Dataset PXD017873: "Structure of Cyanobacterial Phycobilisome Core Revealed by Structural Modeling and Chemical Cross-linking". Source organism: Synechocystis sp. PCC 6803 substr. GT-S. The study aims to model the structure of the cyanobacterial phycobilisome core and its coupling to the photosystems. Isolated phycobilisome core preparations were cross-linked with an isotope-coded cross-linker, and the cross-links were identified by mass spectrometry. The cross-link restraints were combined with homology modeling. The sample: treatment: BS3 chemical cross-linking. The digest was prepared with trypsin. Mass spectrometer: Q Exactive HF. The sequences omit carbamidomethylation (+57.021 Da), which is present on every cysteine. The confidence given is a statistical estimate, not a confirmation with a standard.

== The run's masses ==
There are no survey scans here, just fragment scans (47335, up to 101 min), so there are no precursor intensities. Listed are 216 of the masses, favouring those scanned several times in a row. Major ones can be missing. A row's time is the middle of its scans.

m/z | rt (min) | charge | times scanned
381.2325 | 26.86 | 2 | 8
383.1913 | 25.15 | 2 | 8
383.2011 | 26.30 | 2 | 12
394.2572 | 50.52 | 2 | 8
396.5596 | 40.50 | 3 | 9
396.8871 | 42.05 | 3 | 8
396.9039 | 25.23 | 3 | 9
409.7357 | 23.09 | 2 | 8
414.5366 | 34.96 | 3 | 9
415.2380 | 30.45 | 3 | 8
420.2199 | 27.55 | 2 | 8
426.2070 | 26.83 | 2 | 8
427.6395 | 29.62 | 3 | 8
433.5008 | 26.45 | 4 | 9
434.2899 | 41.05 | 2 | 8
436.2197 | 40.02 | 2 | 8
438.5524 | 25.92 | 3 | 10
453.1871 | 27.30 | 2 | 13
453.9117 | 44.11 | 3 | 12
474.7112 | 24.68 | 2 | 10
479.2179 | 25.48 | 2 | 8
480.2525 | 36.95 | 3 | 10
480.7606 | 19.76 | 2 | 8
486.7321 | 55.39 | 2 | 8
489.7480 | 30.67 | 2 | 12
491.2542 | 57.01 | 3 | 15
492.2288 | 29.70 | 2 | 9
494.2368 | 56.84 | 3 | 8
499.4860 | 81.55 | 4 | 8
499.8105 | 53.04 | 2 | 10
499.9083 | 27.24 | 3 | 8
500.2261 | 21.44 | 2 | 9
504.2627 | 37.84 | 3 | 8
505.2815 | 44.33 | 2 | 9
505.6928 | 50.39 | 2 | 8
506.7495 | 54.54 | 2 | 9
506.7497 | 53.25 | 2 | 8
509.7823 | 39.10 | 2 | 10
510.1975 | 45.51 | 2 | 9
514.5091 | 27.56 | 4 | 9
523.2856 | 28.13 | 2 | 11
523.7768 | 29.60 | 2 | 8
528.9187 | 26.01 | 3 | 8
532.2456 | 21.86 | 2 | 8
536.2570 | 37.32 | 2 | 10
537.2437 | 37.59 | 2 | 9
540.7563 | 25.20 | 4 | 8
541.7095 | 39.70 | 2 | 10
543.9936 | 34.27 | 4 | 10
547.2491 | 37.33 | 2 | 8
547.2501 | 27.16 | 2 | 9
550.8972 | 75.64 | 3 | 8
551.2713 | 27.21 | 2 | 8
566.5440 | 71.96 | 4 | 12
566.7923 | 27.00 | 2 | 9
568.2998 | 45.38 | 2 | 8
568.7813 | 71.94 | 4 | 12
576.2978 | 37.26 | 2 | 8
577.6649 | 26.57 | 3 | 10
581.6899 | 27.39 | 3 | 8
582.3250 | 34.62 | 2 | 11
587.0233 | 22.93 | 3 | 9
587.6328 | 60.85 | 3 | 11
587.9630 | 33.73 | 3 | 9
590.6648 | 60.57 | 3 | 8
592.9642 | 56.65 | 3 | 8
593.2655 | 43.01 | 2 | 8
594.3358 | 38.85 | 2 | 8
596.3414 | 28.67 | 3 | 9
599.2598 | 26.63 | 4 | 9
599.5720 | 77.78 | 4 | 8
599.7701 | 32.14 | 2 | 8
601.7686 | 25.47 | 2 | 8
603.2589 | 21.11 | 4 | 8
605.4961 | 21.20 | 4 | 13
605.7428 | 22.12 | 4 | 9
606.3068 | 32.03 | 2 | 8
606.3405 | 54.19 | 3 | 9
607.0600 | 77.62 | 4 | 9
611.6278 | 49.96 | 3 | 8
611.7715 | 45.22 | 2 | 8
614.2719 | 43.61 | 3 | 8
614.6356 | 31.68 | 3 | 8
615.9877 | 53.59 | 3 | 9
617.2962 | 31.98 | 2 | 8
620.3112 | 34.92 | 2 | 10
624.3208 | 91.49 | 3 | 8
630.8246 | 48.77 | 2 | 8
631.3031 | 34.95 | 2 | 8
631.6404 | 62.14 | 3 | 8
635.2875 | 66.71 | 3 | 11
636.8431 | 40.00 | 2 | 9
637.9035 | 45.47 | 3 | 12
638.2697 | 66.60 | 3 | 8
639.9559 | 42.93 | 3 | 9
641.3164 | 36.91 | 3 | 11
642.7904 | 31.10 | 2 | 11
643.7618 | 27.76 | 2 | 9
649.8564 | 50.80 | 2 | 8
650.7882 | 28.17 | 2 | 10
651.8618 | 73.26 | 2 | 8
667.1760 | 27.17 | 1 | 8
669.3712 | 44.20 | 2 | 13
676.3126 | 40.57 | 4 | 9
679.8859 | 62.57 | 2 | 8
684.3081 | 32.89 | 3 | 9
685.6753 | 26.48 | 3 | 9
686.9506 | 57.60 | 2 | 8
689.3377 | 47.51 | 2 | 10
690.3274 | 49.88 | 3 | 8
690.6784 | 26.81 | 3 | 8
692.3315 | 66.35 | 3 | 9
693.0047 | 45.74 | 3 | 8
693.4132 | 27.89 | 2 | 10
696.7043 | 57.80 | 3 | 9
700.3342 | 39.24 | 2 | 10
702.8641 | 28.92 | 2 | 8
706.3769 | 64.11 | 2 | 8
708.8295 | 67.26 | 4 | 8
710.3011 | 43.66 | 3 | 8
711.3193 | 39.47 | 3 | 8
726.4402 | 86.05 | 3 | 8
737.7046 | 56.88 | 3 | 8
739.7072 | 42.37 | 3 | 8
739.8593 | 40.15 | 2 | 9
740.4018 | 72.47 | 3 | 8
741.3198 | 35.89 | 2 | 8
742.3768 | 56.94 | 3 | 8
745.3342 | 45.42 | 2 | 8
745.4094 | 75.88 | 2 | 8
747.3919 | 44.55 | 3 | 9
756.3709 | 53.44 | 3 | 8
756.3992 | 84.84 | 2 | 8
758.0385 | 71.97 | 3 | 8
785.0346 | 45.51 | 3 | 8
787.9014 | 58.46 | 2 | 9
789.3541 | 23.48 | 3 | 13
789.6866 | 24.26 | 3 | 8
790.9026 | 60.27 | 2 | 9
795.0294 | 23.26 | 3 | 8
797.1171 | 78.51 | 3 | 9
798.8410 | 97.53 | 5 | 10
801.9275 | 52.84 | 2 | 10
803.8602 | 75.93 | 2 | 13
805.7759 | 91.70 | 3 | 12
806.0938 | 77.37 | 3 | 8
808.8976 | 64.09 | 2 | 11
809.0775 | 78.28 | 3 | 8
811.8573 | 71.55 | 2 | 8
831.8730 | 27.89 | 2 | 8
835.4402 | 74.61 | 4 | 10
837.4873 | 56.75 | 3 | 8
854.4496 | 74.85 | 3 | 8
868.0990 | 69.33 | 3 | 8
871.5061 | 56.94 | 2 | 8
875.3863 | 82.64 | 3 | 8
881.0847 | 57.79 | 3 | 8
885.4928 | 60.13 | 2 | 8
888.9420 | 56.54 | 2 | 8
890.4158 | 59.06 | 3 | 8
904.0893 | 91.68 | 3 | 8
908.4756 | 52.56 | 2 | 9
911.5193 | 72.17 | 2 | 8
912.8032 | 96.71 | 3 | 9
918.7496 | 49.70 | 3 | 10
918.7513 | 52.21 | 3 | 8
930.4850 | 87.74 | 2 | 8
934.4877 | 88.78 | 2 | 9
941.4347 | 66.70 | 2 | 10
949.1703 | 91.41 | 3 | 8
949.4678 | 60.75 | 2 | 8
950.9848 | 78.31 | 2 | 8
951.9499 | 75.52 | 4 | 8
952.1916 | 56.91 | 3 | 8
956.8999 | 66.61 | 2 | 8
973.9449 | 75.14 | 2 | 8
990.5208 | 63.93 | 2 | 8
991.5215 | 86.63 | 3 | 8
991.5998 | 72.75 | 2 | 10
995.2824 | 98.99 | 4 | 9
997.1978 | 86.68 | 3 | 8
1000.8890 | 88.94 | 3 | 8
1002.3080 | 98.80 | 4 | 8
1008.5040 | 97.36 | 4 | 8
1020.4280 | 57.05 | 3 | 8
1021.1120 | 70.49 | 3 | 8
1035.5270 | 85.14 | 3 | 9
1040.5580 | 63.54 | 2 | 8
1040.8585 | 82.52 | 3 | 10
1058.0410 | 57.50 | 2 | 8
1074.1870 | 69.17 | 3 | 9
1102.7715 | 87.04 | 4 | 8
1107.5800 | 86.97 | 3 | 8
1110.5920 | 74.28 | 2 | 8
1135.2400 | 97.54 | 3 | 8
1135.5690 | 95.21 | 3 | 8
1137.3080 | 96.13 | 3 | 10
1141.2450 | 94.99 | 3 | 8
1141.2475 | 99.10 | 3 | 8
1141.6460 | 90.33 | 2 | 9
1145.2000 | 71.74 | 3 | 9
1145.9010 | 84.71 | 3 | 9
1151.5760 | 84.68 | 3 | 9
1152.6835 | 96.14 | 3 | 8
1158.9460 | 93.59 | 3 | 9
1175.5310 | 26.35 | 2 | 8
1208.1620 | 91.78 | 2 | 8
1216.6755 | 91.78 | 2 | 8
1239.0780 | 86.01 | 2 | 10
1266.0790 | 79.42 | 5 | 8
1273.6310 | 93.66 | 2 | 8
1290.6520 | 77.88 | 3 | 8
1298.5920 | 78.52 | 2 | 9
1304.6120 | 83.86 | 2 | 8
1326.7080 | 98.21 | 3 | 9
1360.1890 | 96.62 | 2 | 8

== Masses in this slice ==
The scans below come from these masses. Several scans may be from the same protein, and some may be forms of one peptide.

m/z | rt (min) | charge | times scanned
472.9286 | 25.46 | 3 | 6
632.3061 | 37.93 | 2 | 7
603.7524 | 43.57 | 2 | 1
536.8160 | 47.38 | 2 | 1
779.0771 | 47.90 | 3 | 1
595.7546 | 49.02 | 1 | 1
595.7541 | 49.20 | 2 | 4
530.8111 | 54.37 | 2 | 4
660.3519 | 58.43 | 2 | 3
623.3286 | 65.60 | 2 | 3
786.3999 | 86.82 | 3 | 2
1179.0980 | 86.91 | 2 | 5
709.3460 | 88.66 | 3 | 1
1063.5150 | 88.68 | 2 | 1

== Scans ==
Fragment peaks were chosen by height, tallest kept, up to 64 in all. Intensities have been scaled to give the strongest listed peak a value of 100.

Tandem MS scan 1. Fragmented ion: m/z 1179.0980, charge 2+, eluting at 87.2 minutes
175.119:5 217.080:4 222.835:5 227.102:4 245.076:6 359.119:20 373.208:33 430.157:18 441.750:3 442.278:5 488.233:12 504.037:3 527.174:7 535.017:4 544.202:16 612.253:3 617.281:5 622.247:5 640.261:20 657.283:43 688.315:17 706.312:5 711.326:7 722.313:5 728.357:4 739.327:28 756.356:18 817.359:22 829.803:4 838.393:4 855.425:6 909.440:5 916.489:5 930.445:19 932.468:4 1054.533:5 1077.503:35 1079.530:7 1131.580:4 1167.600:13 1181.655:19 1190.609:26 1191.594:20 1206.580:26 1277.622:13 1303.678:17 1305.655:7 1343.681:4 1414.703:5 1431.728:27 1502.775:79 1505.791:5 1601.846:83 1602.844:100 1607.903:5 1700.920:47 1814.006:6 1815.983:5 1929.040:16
Annotation: 217.080 = a2, 227.102 = int. PE, 245.076 = b2, 359.119 = b3, 373.208 = y3, 430.157 = b4, 488.233 = y4, 527.174 = b5-NH3, 544.202 = b5, 617.281 = y5, 640.261 = b6-NH3, 657.283 = b6, 688.315 = y6, 728.357 = a7, 739.327 = b7-NH3, 756.356 = b7, 817.359 = y7, 838.393 = b8-NH3, 855.425 = b8, 909.440 = b9-NH3, 930.445 = y8, 1054.533 = b10, 1077.503 = y9, 1167.600 = b11, 1190.609 = y10, 1303.678 = y11, 1414.703 = y12-NH3, 1431.728 = y12, 1502.775 = y13, 1601.846 = y14, 1602.844 = y14 iso1, 1700.920 = y15, 1814.006 = y16
ID: DENANLVVAQLLFLEAEDPEK
Confidence in the match: near certain
Protein: ATP-dependent Clp protease proteolytic subunit 1 (clpP1, P54416)

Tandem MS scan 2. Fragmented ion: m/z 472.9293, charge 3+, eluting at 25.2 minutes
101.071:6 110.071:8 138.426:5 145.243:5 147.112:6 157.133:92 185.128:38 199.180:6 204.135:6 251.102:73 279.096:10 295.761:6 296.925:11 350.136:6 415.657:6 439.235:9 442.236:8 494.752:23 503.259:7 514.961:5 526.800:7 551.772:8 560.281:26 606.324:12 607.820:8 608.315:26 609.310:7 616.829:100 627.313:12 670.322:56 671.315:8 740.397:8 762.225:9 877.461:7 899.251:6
Annotation: 101.071 = imm. Q, 110.071 = imm. H, 147.112 = y1, 157.133 = a2, 185.128 = b2, 204.135 = y2, 439.235 = y8++, 442.236 = y4, 494.752 = y9-NH3++, 503.259 = y9++, 551.772 = y10-NH3++, 560.281 = y10++, 607.820 = y11-H2O++, 608.315 = y11-NH3++, 609.310 = y6-H2O, 616.829 = y11++, 627.313 = y6, 740.397 = y7, 877.461 = y8
ID: ALLNQHLANHTGK
Confidence in the match: near certain
Protein: ATP-dependent Clp protease proteolytic subunit 1 (clpP1, P54416)

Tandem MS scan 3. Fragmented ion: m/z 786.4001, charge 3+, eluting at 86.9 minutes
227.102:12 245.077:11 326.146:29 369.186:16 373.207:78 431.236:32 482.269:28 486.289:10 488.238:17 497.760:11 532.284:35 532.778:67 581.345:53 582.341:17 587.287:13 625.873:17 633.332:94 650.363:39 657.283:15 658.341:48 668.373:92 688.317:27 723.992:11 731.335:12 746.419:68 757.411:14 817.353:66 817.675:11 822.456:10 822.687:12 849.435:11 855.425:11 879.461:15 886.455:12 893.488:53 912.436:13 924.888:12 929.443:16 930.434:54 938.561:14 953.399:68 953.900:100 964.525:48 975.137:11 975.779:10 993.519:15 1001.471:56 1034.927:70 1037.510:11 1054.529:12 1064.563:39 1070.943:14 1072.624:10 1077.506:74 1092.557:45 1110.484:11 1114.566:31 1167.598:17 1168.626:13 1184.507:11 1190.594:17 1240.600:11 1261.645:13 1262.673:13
Same neutral mass as scan 1, in a different charge state and at about the same time. Shared peaks include that scan's b11, y3, y4, y6, y7, y8, y9 and y10.
Annotation: 245.077 = b2, 373.207 = y3, 488.238 = y4, 587.287 = y10-NH3++, 657.283 = b6, 688.317 = y6, 817.353 = y7, 855.425 = b8, 912.436 = y8-H2O, 930.434 = y8, 964.525 = y17++, 1037.510 = b10-NH3, 1054.529 = b10, 1077.506 = y9, 1167.598 = b11, 1190.594 = y10, 1262.673 = b12-H2O
ID: DENANLVVAQLLFLEAEDPEK
Confidence in the match: near certain
Protein: ATP-dependent Clp protease proteolytic subunit 1 (clpP1, P54416)

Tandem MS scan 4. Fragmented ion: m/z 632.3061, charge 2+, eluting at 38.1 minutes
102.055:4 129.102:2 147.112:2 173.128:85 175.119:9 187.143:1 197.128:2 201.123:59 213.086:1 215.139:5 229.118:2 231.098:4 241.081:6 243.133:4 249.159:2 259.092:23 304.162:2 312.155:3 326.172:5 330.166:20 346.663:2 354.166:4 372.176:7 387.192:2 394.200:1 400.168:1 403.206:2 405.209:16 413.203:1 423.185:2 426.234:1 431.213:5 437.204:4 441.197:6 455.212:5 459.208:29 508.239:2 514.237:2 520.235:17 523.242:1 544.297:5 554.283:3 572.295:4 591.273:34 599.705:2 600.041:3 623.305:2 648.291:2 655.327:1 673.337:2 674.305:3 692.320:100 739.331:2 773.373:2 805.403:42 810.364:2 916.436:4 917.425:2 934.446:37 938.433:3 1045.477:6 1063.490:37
Annotation: 102.055 = imm. E, 173.128 = a2, 175.119 = y1, 187.143 = int. IT-CO, 197.128 = int. IT-H2O, 201.123 = b2, 213.086 = int. TE-H2O, 215.139 = int. IT, 231.098 = int. TE, 241.081 = int. EE-H2O, 243.133 = int. LE, 259.092 = int. EE, 304.162 = y2, 312.155 = b3-H2O, 330.166 = b3, 346.663 = y6++, 354.166 = int. LEE-H2O, 372.176 = int. LEE, 394.200 = y7-H2O++, 403.206 = y7++, 405.209 = y3, 431.213 = a4, 441.197 = b4-H2O, 459.208 = b4, 520.235 = y4, 523.242 = y9-H2O++, 544.297 = a5, 554.283 = b5-H2O, 572.295 = b5, 591.273 = y5, 623.305 = p-H2O++, 655.327 = b6-H2O, 673.337 = b6, 674.305 = y6-H2O, 692.320 = y6, 805.403 = y7, 916.436 = y8-H2O, 917.425 = y8-NH3, 934.446 = y8, 1045.477 = y9-H2O, 1063.490 = y9
ID: SLEEITADTER
Confidence in the match: near certain
Protein: ATP-dependent Clp protease proteolytic subunit 1 (clpP1, P54416)

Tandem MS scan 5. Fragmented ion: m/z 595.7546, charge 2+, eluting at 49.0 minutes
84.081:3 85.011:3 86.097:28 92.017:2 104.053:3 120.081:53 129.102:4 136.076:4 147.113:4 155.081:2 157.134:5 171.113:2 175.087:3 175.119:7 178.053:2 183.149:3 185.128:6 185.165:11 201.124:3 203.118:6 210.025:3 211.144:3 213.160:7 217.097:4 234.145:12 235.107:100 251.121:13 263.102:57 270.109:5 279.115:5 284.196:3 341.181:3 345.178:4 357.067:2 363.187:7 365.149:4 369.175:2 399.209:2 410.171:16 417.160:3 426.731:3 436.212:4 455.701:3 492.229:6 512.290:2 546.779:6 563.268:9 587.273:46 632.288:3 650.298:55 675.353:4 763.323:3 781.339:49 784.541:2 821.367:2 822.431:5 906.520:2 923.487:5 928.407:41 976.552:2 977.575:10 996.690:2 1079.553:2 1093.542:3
Annotation: 84.081 = imm. K-NH3, 104.053 = imm. M, 120.081 = imm. F, 129.102 = y1-H2O, 147.113 = y1, 234.145 = y2, 235.107 = a2, 251.121 = int. FM-CO, 263.102 = b2, 279.115 = int. FM, 345.178 = y3-H2O, 363.187 = y3, 410.171 = b3, 417.160 = int. SAEE, 455.701 = y8-H2O++, 492.229 = y4, 563.268 = y5, 632.288 = y6-H2O, 650.298 = y6, 763.323 = y7-H2O, 781.339 = y7, 928.407 = y8
ID: DFFMSAEESK
Confidence in the match: near certain
Protein: ATP-dependent Clp protease proteolytic subunit 1 (clpP1, P54416)

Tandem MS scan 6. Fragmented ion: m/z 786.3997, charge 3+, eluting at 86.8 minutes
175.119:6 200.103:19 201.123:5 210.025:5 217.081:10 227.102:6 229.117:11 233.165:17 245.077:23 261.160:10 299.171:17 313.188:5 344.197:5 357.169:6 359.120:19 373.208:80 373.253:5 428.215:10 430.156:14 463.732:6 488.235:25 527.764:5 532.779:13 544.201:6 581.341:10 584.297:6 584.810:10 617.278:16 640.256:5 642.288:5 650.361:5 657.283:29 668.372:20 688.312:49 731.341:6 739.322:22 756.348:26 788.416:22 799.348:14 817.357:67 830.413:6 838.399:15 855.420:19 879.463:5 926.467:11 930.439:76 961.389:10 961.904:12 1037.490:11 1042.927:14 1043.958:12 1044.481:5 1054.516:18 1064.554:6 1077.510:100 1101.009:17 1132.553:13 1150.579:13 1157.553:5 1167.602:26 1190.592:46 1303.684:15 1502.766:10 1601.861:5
Same precursor as scan 3 and at about the same time. Recurring here: scan 3's b11, y3, y4, y6, y7, y8, y9 and y10.
Annotation: 200.103 = int. AQ, 217.081 = a2, 227.102 = int. PE, 233.165 = int. LF-CO, 245.077 = b2, 261.160 = int. LF, 299.171 = int. ANL, 313.188 = int. AQL, 359.120 = b3, 373.208 = y3, 430.156 = b4, 488.235 = y4, 544.201 = b5, 617.278 = y5, 640.256 = b6-NH3, 657.283 = b6, 688.312 = y6, 739.322 = b7-NH3, 756.348 = b7, 799.348 = y7-H2O, 817.357 = y7, 838.399 = b8-NH3, 855.420 = b8, 926.467 = b9, 930.439 = y8, 1037.490 = b10-NH3, 1054.516 = b10, 1077.510 = y9, 1150.579 = b11-NH3, 1167.602 = b11, 1190.592 = y10, 1303.684 = y11, 1502.766 = y13
ID: DENANLVVAQLLFLEAEDPEK
Confidence in the match: near certain
Protein: ATP-dependent Clp protease proteolytic subunit 1 (clpP1, P54416)

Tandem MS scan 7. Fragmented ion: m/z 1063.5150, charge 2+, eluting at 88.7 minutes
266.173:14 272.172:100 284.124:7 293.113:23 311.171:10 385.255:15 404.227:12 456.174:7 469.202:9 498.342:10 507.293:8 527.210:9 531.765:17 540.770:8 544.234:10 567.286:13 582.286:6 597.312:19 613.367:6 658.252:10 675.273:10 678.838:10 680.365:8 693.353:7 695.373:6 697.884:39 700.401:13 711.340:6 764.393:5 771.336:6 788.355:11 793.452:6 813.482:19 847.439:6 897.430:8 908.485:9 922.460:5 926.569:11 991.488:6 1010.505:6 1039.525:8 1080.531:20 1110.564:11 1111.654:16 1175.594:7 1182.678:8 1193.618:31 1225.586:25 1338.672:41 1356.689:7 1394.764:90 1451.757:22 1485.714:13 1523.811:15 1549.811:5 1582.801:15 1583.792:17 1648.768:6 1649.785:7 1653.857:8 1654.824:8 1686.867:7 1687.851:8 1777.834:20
Annotation: 404.227 = y3, 456.174 = b5-NH3, 527.210 = b6-NH3, 544.234 = b6, 567.286 = y4, 658.252 = b7-NH3, 675.273 = b7, 680.365 = y5, 771.336 = b8-NH3, 788.355 = b8, 793.452 = y6, 908.485 = y7, 1039.525 = y8, 1110.564 = y9, 1225.586 = y10, 1338.672 = y11, 1451.757 = y12, 1582.801 = y13, 1583.792 = y13 iso1, 1653.857 = y14
ID: NATDAAMIIDAMDLLYTQR
Confidence in the match: near certain
Protein: Slr1870 protein (slr1870, P73622)

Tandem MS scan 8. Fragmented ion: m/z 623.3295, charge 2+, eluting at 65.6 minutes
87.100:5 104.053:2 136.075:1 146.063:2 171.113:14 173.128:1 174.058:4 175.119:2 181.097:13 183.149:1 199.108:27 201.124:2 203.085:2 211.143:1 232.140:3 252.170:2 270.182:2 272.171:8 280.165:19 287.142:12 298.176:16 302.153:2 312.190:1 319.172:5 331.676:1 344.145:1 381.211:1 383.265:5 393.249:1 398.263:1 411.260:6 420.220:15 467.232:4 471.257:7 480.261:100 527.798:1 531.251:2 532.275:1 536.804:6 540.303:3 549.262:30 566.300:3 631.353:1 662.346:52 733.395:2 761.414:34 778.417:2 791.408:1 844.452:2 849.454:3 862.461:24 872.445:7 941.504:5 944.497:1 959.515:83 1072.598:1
Annotation: 104.053 = imm. M, 146.063 = a1, 171.113 = int. PT-CO, 173.128 = int. TV-CO, 174.058 = b1, 175.119 = y1, 181.097 = int. PT-H2O, 183.149 = int. IP-CO, 199.108 = int. PT, 201.124 = int. TV, 211.143 = int. IP, 232.140 = y2, 280.165 = int. PTV-H2O, 287.142 = b2, 298.176 = int. PTV, 312.190 = int. IPT, 319.172 = y3, 331.676 = y6++, 381.211 = y7++, 411.260 = int. IPTV, 420.220 = y4, 467.232 = b4-H2O, 471.257 = y9-H2O++, 480.261 = y9++, 527.798 = y10-H2O++, 531.251 = y5-H2O, 536.804 = y10++, 540.303 = int. PTVIE, 549.262 = y5, 566.300 = b5-H2O, 662.346 = y6, 761.414 = y7, 844.452 = y8-H2O, 862.461 = y8, 941.504 = y9-H2O, 959.515 = y9, 1072.598 = y10
ID: [Acetyl]-MIPTVIETSGR
Confidence in the match: near certain
Protein: ATP-dependent Clp protease proteolytic subunit 1 (clpP1, P54416)

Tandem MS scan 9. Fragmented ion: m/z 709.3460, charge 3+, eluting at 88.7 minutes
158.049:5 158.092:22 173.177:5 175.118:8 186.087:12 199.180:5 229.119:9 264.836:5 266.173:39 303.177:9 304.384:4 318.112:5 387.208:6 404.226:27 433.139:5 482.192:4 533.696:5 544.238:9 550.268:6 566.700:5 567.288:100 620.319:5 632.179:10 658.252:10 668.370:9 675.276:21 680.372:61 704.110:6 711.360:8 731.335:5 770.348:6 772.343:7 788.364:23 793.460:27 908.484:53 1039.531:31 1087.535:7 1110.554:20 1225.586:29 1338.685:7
Same neutral mass as scan 7, in a different charge state and at about the same time. The peaks in common include that scan's y4, y5, y6, y7, y8, y9, y10 and y11.
Annotation: 158.092 = a2, 175.118 = y1, 186.087 = b2, 229.119 = int. ID, 303.177 = y2, 318.112 = int. DAM, 387.208 = int. AAMI, 404.226 = y3, 433.139 = int. DAMD, 544.238 = b6, 550.268 = y4-NH3, 567.288 = y4, 658.252 = b7-NH3, 675.276 = b7, 680.372 = y5, 770.348 = b8-H2O, 788.364 = b8, 793.460 = y6, 908.484 = y7, 1039.531 = y8, 1110.554 = y9, 1225.586 = y10, 1338.685 = y11
ID: NATDAAMIIDAMDLLYTQR
Confidence in the match: near certain
Protein: Slr1870 protein (slr1870, P73622)

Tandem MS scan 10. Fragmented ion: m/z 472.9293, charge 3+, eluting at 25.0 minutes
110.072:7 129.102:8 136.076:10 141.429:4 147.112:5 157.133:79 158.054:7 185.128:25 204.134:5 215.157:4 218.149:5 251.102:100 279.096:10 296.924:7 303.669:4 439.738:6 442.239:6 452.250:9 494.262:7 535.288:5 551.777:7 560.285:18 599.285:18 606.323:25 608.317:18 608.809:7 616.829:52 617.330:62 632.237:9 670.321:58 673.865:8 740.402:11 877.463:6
The same precursor as scan 2 and at about the same time. Shared peaks include that scan's b2, y1, y2, y4, y7, y8, y10++ and y11++.
Annotation: 110.072 = imm. H, 129.102 = y1-H2O, 147.112 = y1, 157.133 = a2, 185.128 = b2, 204.134 = y2, 442.239 = y4, 494.262 = y9-H2O++, 551.777 = y10-NH3++, 560.285 = y10++, 608.317 = y11-NH3++, 616.829 = y11++, 617.330 = y11++ iso1, 740.402 = y7, 877.463 = y8
ID: ALLNQHLANHTGK
Confidence in the match: near certain
Protein: ATP-dependent Clp protease proteolytic subunit 1 (clpP1, P54416)

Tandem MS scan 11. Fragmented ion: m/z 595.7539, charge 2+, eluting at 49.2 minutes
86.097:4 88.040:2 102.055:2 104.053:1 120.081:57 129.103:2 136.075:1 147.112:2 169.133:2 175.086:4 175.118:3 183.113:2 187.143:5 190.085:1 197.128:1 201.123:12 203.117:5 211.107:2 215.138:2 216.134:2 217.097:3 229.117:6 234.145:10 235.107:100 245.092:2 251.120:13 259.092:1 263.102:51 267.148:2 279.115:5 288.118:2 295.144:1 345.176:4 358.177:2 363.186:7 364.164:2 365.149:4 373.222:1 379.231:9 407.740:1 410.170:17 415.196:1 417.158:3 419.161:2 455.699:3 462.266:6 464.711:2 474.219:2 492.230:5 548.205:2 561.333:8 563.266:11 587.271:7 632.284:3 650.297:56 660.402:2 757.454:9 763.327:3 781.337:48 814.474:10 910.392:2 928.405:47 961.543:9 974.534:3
Same precursor as scan 5 and at about the same time. Shared peaks include that scan's y1, y2, y3, y4, y5, y6, y7 and y8.
Annotation: 88.040 = a1, 102.055 = imm. E, 104.053 = imm. M, 120.081 = imm. F, 129.103 = y1-H2O, 147.112 = y1, 216.134 = y2-H2O, 234.145 = y2, 235.107 = a2, 245.092 = b2-H2O, 251.120 = int. FM-CO, 259.092 = int. EE, 263.102 = b2, 267.148 = int. FF-CO, 279.115 = int. FM, 288.118 = int. SAE, 295.144 = int. FF, 345.176 = y3-H2O, 363.186 = y3, 410.170 = b3, 417.158 = int. SAEE, 419.161 = int. MSAE, 455.699 = y8-H2O++, 464.711 = y8++, 474.219 = y4-H2O, 492.230 = y4, 563.266 = y5, 632.284 = y6-H2O, 650.297 = y6, 763.327 = y7-H2O, 781.337 = y7, 910.392 = y8-H2O, 928.405 = y8
ID: DFFMSAEESK
Confidence in the match: near certain
Protein: ATP-dependent Clp protease proteolytic subunit 1 (clpP1, P54416)

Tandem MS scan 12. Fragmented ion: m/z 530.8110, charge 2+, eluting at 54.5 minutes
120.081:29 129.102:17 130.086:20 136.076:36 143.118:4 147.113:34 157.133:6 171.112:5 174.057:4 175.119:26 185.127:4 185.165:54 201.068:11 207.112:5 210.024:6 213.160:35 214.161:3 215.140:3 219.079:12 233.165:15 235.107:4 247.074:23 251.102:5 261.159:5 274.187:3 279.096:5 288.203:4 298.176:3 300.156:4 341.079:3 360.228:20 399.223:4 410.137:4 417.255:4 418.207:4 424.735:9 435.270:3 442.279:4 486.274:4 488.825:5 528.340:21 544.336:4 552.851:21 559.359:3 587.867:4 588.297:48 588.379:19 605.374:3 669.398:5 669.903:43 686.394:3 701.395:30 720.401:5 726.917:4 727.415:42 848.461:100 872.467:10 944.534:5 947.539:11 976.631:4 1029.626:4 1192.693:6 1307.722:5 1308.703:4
Annotation: 120.081 = imm. F, 175.119 = y1, 185.165 = a2, 213.160 = b2, 214.161 = b2 iso1, 274.187 = y2, 360.228 = b3, 424.735 = y7++, 701.395 = y6, 848.461 = y7, 947.539 = y8
ID: IVFLGQEVR
Confidence in the match: near certain
Protein: ATP-dependent Clp protease proteolytic subunit 1 (clpP1, P54416)

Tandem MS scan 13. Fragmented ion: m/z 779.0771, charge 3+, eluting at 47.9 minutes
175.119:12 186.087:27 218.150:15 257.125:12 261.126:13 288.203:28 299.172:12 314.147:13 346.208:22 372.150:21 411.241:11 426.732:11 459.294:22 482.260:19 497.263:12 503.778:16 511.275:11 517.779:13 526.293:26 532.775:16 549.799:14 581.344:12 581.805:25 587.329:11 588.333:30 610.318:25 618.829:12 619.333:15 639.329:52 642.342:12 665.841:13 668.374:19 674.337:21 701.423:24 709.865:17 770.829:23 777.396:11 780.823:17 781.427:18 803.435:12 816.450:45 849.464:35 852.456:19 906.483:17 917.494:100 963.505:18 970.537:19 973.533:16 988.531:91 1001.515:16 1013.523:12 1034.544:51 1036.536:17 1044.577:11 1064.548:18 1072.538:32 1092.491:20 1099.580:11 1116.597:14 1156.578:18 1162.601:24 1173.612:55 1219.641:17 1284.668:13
Annotation: 186.087 = int. QG, 218.150 = y2, 257.125 = int. GAQ, 261.126 = b2, 299.172 = int. LGGA, 314.147 = int. QGQ, 346.208 = y3, 459.294 = y4, 482.260 = b9++, 511.275 = b4, 517.779 = b10++, 549.799 = y10-H2O++, 581.805 = b11++, 588.333 = y5, 610.318 = b12++, 639.329 = b5, 642.342 = y12-H2O++, 665.841 = b13-NH3++, 674.337 = b13++, 701.423 = y6, 709.865 = b14++, 816.450 = y7, 849.464 = b7, 906.483 = b8, 917.494 = y8, 963.505 = b9, 970.537 = y9-H2O, 988.531 = y9, 1034.544 = b10, 1099.580 = y10-NH3, 1116.597 = y10, 1156.578 = y11-NH3, 1162.601 = b11, 1173.612 = y11, 1219.641 = b12
ID: IM[Oxidation]IHQPLGGAQGQATDIEIQAK
Confidence in the match: near certain
Protein: ATP-dependent Clp protease proteolytic subunit 1 (clpP1, P54416)

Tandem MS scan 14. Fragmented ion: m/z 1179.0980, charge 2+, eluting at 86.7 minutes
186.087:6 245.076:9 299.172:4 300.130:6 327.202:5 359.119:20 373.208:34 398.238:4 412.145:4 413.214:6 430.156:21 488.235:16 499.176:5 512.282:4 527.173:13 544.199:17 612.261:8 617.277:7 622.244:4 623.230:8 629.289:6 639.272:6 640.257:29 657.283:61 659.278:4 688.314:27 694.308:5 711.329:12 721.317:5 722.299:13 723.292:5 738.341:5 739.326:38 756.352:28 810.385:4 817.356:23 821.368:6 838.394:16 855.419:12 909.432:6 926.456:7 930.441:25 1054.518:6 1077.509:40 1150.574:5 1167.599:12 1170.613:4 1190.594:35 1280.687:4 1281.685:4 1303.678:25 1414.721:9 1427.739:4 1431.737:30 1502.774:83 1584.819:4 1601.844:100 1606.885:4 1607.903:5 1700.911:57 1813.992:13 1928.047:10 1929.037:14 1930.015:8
The same precursor as scan 1 and at about the same time. The peaks in common include scan 1's y9, y10, y11, y12, y13, y14, y15 and y16.
Annotation: 186.087 = int. NA, 245.076 = b2, 299.172 = int. ANL, 300.130 = int. NAN, 327.202 = int. NLV, 359.119 = b3, 373.208 = y3, 398.238 = int. ANLV, 412.145 = b4-H2O, 413.214 = int. NANL, 430.156 = b4, 488.235 = y4, 527.173 = b5-NH3, 544.199 = b5, 617.277 = y5, 629.289 = a6, 639.272 = b6-H2O, 640.257 = b6-NH3, 657.283 = b6, 688.314 = y6, 738.341 = b7-H2O, 739.326 = b7-NH3, 756.352 = b7, 817.356 = y7, 838.394 = b8-NH3, 855.419 = b8, 909.432 = b9-NH3, 926.456 = b9, 930.441 = y8, 1054.518 = b10, 1077.509 = y9, 1150.574 = b11-NH3, 1167.599 = b11, 1190.594 = y10, 1280.687 = b12, 1281.685 = b12 iso1, 1303.678 = y11, 1414.721 = y12-NH3, 1427.739 = b13, 1431.737 = y12, 1502.774 = y13, 1584.819 = y14-NH3, 1601.844 = y14, 1700.911 = y15, 1813.992 = y16, 1928.047 = y17, 1929.037 = y17 iso1
ID: DENANLVVAQLLFLEAEDPEK
Confidence in the match: near certain
Protein: ATP-dependent Clp protease proteolytic subunit 1 (clpP1, P54416)

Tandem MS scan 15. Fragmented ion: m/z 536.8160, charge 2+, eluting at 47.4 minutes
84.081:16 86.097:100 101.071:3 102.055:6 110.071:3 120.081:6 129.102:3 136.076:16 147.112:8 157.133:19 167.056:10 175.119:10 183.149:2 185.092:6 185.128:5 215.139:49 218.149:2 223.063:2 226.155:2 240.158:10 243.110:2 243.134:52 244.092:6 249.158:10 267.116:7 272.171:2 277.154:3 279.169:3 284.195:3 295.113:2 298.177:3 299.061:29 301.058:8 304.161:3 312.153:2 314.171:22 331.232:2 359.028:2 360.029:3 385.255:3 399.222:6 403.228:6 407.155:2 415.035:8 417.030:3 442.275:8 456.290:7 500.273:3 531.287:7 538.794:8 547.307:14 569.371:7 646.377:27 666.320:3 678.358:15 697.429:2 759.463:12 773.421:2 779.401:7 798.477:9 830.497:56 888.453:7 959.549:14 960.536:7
Annotation: 84.081 = imm. K-NH3, 86.097 = imm. L/I, 102.055 = imm. E, 129.102 = y1-H2O, 147.112 = y1, 157.133 = int. AI-CO, 185.128 = int. AI, 215.139 = a2, 218.149 = y2, 243.134 = b2, 284.195 = int. AIV, 314.171 = b3, 331.232 = y3, 547.307 = y5, 646.377 = y6, 759.463 = y7, 830.497 = y8, 959.549 = y9
ID: IEAIVSEIAK
Confidence in the match: near certain
Protein: Slr1870 protein (slr1870, P73622)

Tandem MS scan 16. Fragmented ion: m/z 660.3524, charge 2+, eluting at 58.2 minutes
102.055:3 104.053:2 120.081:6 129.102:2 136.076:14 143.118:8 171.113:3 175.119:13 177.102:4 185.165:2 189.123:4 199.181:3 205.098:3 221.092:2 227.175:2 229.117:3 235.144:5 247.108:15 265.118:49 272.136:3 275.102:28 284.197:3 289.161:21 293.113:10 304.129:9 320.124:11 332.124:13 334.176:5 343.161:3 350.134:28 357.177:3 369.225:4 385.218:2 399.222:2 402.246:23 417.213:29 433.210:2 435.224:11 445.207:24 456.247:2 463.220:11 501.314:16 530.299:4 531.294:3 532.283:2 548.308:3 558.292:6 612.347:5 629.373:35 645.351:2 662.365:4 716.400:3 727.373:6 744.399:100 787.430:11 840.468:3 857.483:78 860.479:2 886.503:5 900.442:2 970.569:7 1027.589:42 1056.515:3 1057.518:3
Annotation: 102.055 = a1, 136.076 = imm. Y, 143.118 = int. GL-CO, 171.113 = int. GL, 175.119 = y1, 199.181 = int. LI-CO, 221.092 = int. YG, 227.175 = int. LI, 229.117 = int. ID, 265.118 = a2, 272.136 = y2-NH3, 275.102 = b2-H2O, 284.197 = int. GLI, 289.161 = y2, 293.113 = b2, 332.124 = b3-H2O, 334.176 = int. YGL, 343.161 = int. DQV, 350.134 = b3, 357.177 = int. IDQ, 385.218 = y3-NH3, 399.222 = int. GLID, 402.246 = y3, 435.224 = a4, 445.207 = b4-H2O, 456.247 = int. IDQV, 463.220 = b4, 501.314 = y4, 558.292 = b5-H2O, 612.347 = y5-NH3, 629.373 = y5, 727.373 = y6-NH3, 744.399 = y6, 857.483 = y7, 900.442 = b8-H2O, 970.569 = y8, 1027.589 = y9
ID: EYGLIDQVINR
Confidence in the match: near certain
Protein: ATP-dependent Clp protease proteolytic subunit 1 (clpP1, P54416)

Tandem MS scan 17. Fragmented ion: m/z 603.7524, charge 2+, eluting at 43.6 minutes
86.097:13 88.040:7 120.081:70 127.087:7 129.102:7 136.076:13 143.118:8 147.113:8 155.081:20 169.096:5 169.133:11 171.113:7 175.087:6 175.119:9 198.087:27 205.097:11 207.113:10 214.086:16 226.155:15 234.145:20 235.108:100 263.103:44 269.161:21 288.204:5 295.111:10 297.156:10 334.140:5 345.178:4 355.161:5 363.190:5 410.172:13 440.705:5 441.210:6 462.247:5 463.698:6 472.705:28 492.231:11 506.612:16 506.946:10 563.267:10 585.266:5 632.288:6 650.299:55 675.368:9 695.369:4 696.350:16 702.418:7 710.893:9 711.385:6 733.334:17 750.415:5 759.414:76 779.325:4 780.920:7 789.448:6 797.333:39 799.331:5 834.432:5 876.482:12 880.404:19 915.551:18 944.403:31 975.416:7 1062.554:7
Against scan 5, this peptide measures about 16.00 Da heavier. Recurring here: that scan's b2, b3, y1, y2, y3, y4, y5 and y6. Moved by the same mass: that scan's y7 to 797.333, y8 to 944.403.
Annotation: 88.040 = a1, 120.081 = imm. F, 129.102 = y1-H2O, 147.113 = y1, 234.145 = y2, 235.108 = a2, 263.103 = b2, 295.111 = int. FM[Oxidation], 345.178 = y3-H2O, 363.190 = y3, 410.172 = b3, 440.705 = y8-CH4SO++, 441.210 = y8-CH4SO++ iso1, 463.698 = y8-H2O++, 472.705 = y8++, 492.231 = y4, 563.267 = y5, 632.288 = y6-H2O, 650.299 = y6, 733.334 = y7-CH4SO, 779.325 = y7-H2O, 797.333 = y7, 880.404 = y8-CH4SO, 944.403 = y8
ID: DFFM[Oxidation]SAEESK
Confidence in the match: near certain
Protein: ATP-dependent Clp protease proteolytic subunit 1 (clpP1, P54416)

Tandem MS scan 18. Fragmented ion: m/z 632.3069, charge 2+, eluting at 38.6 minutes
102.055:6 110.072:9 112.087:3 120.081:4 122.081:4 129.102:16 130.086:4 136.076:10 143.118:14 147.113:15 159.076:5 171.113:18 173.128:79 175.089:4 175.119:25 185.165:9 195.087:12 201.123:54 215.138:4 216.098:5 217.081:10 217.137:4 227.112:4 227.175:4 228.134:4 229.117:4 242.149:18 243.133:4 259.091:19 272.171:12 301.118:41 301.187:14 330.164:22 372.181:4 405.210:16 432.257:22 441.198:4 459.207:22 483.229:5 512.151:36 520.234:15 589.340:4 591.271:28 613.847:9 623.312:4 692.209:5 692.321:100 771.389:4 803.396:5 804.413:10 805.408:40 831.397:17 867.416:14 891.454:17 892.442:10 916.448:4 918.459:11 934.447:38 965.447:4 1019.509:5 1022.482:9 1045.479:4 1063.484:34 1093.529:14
The same precursor as scan 4 and at about the same time. Shared peaks include scan 4's y1, y3, y4, y5, y6, y7, y8 and y9.
Annotation: 102.055 = imm. E, 112.087 = imm. R-NH3, 173.128 = a2, 175.119 = y1, 201.123 = b2, 215.138 = int. IT, 217.081 = int. DT, 243.133 = int. LE, 259.091 = int. EE, 330.164 = b3, 405.210 = y3, 441.198 = b4-H2O, 459.207 = b4, 520.234 = y4, 591.271 = y5, 623.312 = p-H2O++, 692.321 = y6, 805.408 = y7, 916.448 = y8-H2O, 934.447 = y8, 1045.479 = y9-H2O, 1063.484 = y9
ID: SLEEITADTER
Confidence in the match: near certain
Protein: ATP-dependent Clp protease proteolytic subunit 1 (clpP1, P54416)

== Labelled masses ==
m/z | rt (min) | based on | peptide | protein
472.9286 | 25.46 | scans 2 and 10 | ALLNQHLANHTGK | clpP1
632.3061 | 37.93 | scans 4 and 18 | SLEEITADTER | clpP1
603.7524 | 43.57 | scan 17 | DFFM[Oxidation]SAEESK | clpP1
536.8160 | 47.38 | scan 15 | IEAIVSEIAK | Slr1870 protein (P73622)
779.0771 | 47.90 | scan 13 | IM[Oxidation]IHQPLGGAQGQATDIEIQAK | clpP1
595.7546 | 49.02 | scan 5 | DFFMSAEESK | clpP1
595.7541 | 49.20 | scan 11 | DFFMSAEESK | clpP1
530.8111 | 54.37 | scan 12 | IVFLGQEVR | clpP1
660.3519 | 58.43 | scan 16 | EYGLIDQVINR | clpP1
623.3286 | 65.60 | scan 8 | [Acetyl]-MIPTVIETSGR | clpP1
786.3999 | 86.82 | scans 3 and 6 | DENANLVVAQLLFLEAEDPEK | clpP1
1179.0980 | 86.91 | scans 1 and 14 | DENANLVVAQLLFLEAEDPEK | clpP1
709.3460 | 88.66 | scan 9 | NATDAAMIIDAMDLLYTQR | Slr1870 protein (P73622)
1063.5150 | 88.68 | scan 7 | NATDAAMIIDAMDLLYTQR | Slr1870 protein (P73622)

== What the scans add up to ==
- Scans 1, 2, 3, 4, 5, 6, 8, 10, 11, 12, 13, 14, 16, 17 and 18: 8 peptides of ATP-dependent Clp protease proteolytic subunit 1 (clpP1, P54416). These scans cover residues 1-11, 27-56, 118-139 and 146-190 of its 198 residues.
- Scans 7, 9 and 15: 2 peptides of Slr1870 protein (slr1870, P73622). These scans cover residues 22-31 and 74-92 of its 249 residues.